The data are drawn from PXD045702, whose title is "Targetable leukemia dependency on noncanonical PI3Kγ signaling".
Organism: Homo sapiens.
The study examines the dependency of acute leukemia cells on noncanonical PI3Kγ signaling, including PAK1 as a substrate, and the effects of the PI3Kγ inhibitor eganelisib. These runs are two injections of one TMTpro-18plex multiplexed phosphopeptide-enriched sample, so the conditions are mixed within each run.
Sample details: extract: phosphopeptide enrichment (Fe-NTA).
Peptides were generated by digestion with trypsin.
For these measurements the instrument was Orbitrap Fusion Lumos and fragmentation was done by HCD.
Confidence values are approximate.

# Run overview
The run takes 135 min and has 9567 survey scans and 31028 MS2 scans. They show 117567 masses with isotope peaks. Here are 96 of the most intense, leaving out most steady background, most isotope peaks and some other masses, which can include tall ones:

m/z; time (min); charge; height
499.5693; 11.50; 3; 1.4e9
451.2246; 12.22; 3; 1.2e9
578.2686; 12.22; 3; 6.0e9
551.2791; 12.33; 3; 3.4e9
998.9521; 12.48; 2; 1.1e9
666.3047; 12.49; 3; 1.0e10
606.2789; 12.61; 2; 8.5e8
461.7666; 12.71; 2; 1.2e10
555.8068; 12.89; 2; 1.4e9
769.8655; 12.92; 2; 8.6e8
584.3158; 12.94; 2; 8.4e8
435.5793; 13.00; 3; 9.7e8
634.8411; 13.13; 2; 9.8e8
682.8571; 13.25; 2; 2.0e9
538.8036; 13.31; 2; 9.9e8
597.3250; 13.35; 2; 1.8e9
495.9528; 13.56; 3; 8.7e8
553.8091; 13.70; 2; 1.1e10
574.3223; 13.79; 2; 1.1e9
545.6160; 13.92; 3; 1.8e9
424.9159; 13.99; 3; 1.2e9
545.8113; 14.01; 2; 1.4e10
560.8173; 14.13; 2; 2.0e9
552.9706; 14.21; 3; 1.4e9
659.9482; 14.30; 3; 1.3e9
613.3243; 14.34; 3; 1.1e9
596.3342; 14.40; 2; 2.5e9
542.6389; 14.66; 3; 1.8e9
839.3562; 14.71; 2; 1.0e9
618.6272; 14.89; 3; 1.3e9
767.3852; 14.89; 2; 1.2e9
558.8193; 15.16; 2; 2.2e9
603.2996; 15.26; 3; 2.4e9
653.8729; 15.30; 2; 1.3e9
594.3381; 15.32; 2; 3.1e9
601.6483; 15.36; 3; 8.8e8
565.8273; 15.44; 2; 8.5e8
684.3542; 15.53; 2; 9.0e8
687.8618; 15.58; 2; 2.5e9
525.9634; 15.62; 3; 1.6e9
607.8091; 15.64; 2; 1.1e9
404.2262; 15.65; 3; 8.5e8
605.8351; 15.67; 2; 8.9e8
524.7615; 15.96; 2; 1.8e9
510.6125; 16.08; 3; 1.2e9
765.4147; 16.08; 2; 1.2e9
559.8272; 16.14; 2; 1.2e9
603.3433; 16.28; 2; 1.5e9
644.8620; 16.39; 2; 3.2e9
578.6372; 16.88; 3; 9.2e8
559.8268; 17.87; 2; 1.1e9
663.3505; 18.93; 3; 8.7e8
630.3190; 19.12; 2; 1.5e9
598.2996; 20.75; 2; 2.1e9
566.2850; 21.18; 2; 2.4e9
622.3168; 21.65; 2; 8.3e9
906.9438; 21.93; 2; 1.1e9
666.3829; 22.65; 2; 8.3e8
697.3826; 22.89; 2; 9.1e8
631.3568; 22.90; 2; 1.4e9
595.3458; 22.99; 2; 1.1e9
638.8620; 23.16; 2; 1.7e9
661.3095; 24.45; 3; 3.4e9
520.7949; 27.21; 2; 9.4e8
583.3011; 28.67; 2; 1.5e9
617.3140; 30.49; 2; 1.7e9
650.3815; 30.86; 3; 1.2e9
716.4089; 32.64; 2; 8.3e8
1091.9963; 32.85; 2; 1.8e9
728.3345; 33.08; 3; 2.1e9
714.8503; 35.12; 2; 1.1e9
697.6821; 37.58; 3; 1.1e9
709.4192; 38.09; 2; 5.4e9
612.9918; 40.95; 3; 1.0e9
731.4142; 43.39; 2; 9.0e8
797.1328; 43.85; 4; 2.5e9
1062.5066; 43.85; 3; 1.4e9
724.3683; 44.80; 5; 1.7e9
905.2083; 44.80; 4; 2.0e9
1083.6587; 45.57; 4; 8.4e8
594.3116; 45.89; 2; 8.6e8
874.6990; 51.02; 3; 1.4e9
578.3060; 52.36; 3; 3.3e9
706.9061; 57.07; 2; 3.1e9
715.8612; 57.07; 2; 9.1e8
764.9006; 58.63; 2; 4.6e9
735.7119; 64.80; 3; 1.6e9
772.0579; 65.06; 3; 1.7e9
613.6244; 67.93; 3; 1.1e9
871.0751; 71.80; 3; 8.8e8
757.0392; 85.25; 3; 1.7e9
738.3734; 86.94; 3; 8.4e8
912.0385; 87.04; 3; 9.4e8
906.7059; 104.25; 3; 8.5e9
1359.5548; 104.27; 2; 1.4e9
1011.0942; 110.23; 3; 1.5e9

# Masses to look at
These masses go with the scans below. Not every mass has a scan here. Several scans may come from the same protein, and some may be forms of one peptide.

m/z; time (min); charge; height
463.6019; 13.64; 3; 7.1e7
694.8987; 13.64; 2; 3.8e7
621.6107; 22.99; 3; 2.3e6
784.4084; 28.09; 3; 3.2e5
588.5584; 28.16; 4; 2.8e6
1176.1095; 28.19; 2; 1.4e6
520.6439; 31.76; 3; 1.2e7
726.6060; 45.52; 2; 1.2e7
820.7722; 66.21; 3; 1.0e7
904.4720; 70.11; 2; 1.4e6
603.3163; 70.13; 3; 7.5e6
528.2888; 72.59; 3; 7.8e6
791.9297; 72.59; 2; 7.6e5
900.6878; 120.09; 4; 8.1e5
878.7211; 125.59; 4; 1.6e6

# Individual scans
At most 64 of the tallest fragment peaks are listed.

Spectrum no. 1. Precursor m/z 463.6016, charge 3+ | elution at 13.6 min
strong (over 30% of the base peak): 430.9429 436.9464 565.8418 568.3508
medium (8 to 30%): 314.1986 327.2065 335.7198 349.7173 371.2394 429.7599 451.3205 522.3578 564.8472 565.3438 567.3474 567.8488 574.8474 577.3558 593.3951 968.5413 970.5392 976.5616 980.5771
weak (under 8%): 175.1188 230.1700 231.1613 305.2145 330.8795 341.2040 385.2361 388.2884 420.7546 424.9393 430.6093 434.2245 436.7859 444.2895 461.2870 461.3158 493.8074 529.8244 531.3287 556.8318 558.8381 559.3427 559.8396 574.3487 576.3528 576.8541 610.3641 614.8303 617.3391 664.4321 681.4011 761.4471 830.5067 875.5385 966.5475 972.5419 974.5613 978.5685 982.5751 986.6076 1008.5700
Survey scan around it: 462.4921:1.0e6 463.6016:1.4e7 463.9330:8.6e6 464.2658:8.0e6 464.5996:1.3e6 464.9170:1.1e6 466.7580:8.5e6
Peaks accounted for: 430.9429 = precursor-98^3+, 314.1986 = b3-98^2+, 522.3578 = y2, 451.3205 = y1, 349.7173 = b4-98^2+, 593.3951 = y3, 830.5067 = y6-98, 231.1613 = b1^2+, 664.4321 = y4, 385.2361 = b5-98^2+, 434.2245 = b5^2+, 305.2145 = tag ion, 420.7546 = b6-98^2+, 461.3158 = b1
Likeliest peptide: [+304.2071]-RPS[+79.9663]AAAK[+304.2071] (very high, 99%)

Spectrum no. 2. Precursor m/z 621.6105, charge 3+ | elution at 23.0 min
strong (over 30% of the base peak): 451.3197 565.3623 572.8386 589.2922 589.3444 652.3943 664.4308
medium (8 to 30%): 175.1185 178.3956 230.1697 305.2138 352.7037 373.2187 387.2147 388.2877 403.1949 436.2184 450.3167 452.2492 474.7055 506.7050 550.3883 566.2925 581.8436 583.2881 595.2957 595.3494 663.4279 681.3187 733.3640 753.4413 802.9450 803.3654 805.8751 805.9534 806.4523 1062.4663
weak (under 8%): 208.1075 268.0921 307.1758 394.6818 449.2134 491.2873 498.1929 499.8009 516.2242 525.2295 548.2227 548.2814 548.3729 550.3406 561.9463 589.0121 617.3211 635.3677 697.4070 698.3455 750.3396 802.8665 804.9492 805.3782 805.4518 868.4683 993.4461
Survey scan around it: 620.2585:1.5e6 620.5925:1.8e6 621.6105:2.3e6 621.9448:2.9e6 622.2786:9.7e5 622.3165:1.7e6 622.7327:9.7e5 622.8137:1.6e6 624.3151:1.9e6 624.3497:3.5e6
Peaks accounted for: 451.3197 = y1, 652.3943 = y3, 565.3623 = y2, 305.2138 = tag ion, 681.3187 = b3, 753.4413 = y4, 566.2925 = b2, 452.2492 = b1, 548.2814 = b2-18, 868.4683 = y5, 617.3211 = b3-64, 635.3677 = y3-17, 750.3396 = b4-98
Likeliest peptide: [+304.2071]-M[+15.9949]NDS[+79.9663]M[+15.9949]DTSNK[+304.2071] (very high, 99%)

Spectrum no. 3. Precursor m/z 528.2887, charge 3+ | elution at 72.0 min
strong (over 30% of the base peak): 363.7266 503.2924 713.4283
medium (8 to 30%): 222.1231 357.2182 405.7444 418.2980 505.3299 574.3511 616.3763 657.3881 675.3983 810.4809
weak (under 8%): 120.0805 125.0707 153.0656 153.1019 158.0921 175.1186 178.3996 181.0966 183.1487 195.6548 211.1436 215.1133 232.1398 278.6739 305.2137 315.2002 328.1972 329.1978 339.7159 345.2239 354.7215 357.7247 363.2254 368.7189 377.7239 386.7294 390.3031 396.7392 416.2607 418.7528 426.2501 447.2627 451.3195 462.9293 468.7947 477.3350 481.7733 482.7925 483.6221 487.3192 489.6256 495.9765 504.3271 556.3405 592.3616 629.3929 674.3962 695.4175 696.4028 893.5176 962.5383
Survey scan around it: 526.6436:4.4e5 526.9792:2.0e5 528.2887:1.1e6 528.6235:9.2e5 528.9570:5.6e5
Peaks accounted for: 713.4283 = y7, 503.2924 = y5, 675.3983 = b4-98, 405.7444 = y8^2+, 616.3763 = y6, 505.3299 = b2, 418.2980 = b1, 574.3511 = b3-18, 357.2182 = y7^2+, 810.4809 = y8, 416.2607 = y4, 345.2239 = y3, 592.3616 = b3, 487.3192 = b2-18, 175.1186 = y1, 447.2627 = y9-98^2+, 695.4175 = y7-18, 183.1487 = PL-28 internal, 305.2137 = tag ion, 232.1398 = y2, 390.3031 = a1, 893.5176 = y9-98, 696.4028 = y7-17, 328.1972 = y3-17, 211.1436 = PL internal, 215.1133 = y2-17, 477.3350 = a2, 158.0921 = y1-17, 396.7392 = y8-18^2+
Likeliest peptide: [+304.2071]-LSST[+79.9663]PPLSALGR (very high, 98%)

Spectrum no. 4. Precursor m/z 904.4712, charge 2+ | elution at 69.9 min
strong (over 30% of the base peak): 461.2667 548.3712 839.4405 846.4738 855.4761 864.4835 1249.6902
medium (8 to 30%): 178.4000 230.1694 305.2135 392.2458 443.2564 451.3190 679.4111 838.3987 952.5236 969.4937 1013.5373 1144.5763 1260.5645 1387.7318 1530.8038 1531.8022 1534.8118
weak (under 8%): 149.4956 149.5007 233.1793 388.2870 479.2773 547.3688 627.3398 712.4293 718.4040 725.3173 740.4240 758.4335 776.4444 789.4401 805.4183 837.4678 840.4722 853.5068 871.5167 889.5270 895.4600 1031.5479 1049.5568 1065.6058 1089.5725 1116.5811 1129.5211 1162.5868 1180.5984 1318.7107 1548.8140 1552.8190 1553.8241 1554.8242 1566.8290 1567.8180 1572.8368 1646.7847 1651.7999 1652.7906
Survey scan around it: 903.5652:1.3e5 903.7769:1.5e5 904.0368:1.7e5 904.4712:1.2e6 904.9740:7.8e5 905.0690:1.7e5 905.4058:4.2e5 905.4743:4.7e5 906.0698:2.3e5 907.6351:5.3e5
Peaks accounted for: 548.3712 = y2, 461.2667 = b2-98, 855.4761 = precursor-98^2+, 1249.6902 = y8, 839.4405 = y4, 952.5236 = y5, 451.3190 = y1, 679.4111 = y3, 305.2135 = tag ion, 392.2458 = b1, 838.3987 = b5-18, 969.4937 = b6, 1260.5645 = b8, 1065.6058 = y6, 871.5167 = b6-98, 895.4600 = precursor-18^2+, 1162.5868 = b8-98, 725.3173 = b4-18, 758.4335 = b5-98, 1129.5211 = b7, 1031.5479 = b7-98, 1318.7107 = y9-98
Likeliest peptide: [+304.2071]-SS[+79.9663]PSIIC[+57.0215]MPK[+304.2071] (very high, 98%)

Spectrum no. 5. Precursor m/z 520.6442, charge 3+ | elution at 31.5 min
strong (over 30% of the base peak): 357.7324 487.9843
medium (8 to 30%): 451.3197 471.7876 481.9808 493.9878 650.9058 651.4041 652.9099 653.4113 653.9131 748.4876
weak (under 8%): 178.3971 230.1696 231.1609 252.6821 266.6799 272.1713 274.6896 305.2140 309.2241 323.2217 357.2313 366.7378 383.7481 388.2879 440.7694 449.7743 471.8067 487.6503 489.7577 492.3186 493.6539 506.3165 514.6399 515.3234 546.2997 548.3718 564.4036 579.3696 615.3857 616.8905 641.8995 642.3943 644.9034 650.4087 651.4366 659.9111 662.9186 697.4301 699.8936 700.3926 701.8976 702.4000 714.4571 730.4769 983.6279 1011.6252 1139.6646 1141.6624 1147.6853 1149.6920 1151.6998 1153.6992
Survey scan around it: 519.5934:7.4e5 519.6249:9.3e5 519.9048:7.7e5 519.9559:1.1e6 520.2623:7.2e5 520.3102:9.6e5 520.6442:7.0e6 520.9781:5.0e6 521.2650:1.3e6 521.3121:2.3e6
Peaks accounted for: 487.9843 = precursor-98^3+, 357.7324 = b4-98^2+, 748.4876 = y4, 451.3197 = y1, 564.4036 = y2, 714.4571 = b4-98, 323.2217 = b3^2+, 515.3234 = b2-17, 514.6399 = precursor-18^3+, 489.7577 = b6-18^2+, 231.1609 = b1^2+, 651.4366 = y3, 266.6799 = b2^2+, 449.7743 = b6-98^2+, 305.2140 = tag ion, 506.3165 = b7-98^2+, 546.2997 = b7-18^2+, 1011.6252 = b7-98, 730.4769 = y4-18
Likeliest peptide: [+304.2071]-RAIS[+79.9663]PSIK[+304.2071] (very high, 99%)

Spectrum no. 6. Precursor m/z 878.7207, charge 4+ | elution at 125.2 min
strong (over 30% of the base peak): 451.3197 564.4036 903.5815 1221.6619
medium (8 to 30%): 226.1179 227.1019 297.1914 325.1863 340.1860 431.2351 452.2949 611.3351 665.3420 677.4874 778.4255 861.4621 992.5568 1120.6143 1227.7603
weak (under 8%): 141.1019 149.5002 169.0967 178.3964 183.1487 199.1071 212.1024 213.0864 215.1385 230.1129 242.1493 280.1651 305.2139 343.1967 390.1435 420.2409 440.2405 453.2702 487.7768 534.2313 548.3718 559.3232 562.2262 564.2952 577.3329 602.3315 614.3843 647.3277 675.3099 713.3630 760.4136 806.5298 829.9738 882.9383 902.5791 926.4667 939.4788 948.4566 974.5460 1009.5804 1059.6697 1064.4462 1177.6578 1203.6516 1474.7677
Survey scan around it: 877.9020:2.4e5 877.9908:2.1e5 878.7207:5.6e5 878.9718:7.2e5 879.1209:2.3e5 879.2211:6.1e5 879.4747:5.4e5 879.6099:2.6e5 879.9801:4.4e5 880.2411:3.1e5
Peaks accounted for: 903.5815 = y5, 451.3197 = y1, 1221.6619 = b9, 564.4036 = y2, 1120.6143 = b8, 452.2949 = y5^2+, 227.1019 = PE internal, 226.1179 = QP internal, 677.4874 = y3, 992.5568 = b7, 778.4255 = b5, 861.4621 = b6-18, 1227.7603 = y9, 340.1860 = PEI internal, 665.3420 = b4, 325.1863 = PAGV internal, 1203.6516 = b9-18, 974.5460 = b7-18, 199.1071 = TP internal, 562.2262 = PSS[+79.9663]PI internal, 169.0967 = PA internal, 806.5298 = y4, 230.1129 = QT internal, 1059.6697 = y7, 420.2409 = b1, 390.1435 = C[+57.0215]TQ internal, 675.3099 = PSS[+79.9663]PIL internal, 614.3843 = y9^2+, 343.1967 = TLQ internal, 242.1493 = LQ internal, 141.1019 = PA-28 internal, 212.1024 = QT-18 internal, 760.4136 = b5-18, 713.3630 = PILC[+57.0215]TQ internal, 215.1385 = TL internal, 564.2952 = b3, 305.2139 = tag ion, 453.2702 = PEIL internal, 647.3277 = b4-18
Likeliest peptide: [+304.2071]-DGSTLTLQTPSS[+79.9663]PILC[+57.0215]TQPAGVPEILK[+304.2071] (moderate, 75%); else [+304.2071]-DGSTLTLQTPS[+79.9663]SPILC[+57.0215]TQPAGVPEILK[+304.2071] (very low, 20%)
The doubt is over which residue is modified.

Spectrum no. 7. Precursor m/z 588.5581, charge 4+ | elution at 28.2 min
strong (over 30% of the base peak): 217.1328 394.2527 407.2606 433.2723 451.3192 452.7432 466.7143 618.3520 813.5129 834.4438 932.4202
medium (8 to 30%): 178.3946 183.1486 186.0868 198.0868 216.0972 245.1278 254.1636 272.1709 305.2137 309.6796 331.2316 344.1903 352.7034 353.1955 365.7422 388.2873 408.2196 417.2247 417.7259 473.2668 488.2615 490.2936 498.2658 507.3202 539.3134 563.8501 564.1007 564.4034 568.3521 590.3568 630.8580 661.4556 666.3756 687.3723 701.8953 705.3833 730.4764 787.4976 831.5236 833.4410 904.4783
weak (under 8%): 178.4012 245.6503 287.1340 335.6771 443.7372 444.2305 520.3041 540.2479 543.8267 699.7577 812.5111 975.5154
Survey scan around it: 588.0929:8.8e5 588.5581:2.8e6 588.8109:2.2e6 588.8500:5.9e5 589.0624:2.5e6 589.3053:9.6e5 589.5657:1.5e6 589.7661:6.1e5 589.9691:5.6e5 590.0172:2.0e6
Peaks accounted for: 451.3192 = y1, 618.3520 = b3, 433.2723 = b1, 661.4556 = y3, 490.2936 = b2, 564.4034 = y2, 365.7422 = y4-98^2+, 705.3833 = b4, 331.2316 = y3^2+, 833.4410 = b5, 730.4764 = y4-98, 831.5236 = y5-98, 687.3723 = b4-18, 305.2137 = tag ion, 904.4783 = b6, 473.2668 = b2-17, 590.3568 = a3, 975.5154 = b7, 287.1340 = SQA internal
Likeliest peptide: [+304.2071]-QGQSQAASSSSVTS[+79.9663]PIK[+304.2071] (very high, 98%)

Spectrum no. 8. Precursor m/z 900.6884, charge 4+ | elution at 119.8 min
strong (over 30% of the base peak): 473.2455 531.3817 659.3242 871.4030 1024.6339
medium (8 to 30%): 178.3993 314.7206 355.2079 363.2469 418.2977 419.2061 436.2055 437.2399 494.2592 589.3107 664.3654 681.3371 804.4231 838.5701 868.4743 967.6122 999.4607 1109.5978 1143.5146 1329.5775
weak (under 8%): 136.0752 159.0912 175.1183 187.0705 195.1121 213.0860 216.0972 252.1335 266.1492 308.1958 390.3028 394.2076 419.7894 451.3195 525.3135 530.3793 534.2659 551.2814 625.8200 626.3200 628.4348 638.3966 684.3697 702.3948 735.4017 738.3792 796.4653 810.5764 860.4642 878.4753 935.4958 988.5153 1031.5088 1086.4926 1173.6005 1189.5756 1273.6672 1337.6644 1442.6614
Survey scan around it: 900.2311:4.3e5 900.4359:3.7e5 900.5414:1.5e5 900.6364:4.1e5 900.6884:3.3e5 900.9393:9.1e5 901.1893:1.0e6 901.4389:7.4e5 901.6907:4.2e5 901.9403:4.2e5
Peaks accounted for: 419.2061 = y3, 355.2079 = y3-64, 664.3654 = b3, 589.3107 = y5, 1109.5978 = y11-64, 999.4607 = b6, 525.3135 = y5-64, 1086.4926 = b7, 735.4017 = b4, 860.4642 = y8, 1173.6005 = y11, 136.0752 = Imm-Y, 796.4653 = y8-64, 551.2814 = b2, 988.5153 = y9, 175.1183 = y1, 638.3966 = y6-64, 702.3948 = y6
Likeliest peptide: [+304.2071]-DMLAS[+79.9663]PSTSGQLSQFGASLYGQQSALGLPM[+15.9949]R picked at isotope +1 (low, 50%); else [+304.2071]-DMLASPSTSGQLSQFGASLY[+79.9663]GQQSALGLPM[+15.9949]R picked at isotope +1 (very low, 25%)
The doubt is over which residue is modified.

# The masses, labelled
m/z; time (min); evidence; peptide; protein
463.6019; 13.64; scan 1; [+304.2071]-RPS[+79.9663]AAAK[+304.2071]; INTS1
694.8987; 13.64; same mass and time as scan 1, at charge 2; [+304.2071]-RPS[+79.9663]AAAK[+304.2071]; INTS1
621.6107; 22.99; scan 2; [+304.2071]-M[+15.9949]NDS[+79.9663]M[+15.9949]DTSNK[+304.2071]; RB1
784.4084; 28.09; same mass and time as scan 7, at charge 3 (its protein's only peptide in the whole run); [+304.2071]-QGQSQAASSSSVTS[+79.9663]PIK[+304.2071]; CCNT2 (rests on one peptide)
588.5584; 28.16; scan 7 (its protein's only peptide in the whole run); [+304.2071]-QGQSQAASSSSVTS[+79.9663]PIK[+304.2071]; CCNT2 (rests on one peptide)
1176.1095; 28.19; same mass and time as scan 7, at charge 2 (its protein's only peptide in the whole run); [+304.2071]-QGQSQAASSSSVTS[+79.9663]PIK[+304.2071]; CCNT2 (rests on one peptide)
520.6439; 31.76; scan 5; [+304.2071]-RAIS[+79.9663]PSIK[+304.2071]; INTS1
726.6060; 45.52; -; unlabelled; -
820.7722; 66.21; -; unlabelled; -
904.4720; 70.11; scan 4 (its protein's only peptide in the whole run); [+304.2071]-SS[+79.9663]PSIIC[+57.0215]MPK[+304.2071]; CNOT2 (rests on one peptide)
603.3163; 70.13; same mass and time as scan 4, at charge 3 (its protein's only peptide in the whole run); [+304.2071]-SS[+79.9663]PSIIC[+57.0215]MPK[+304.2071]; CNOT2 (rests on one peptide)
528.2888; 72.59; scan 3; [+304.2071]-LSST[+79.9663]PPLSALGR; INTS1
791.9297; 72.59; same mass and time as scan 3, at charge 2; [+304.2071]-LSST[+79.9663]PPLSALGR; INTS1
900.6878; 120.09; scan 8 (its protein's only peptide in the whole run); [+304.2071]-DMLAS[+79.9663]PSTSGQLSQFGASLYGQQSALGLPM[+15.9949]R picked at isotope +1 (uncertain); CNOT2, if the peptide is right (rests on one peptide)
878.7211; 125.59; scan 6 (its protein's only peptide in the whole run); [+304.2071]-DGSTLTLQTPSS[+79.9663]PILC[+57.0215]TQPAGVPEILK[+304.2071] (site uncertain); NFAT5 (rests on one peptide)

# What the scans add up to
- Scans 1, 3 and 5: 3 peptides of Integrator complex subunit 1 (INTS1, Q8N201). These scans cover residues 11-17, 80-91 and 101-108 of its 2190 residues.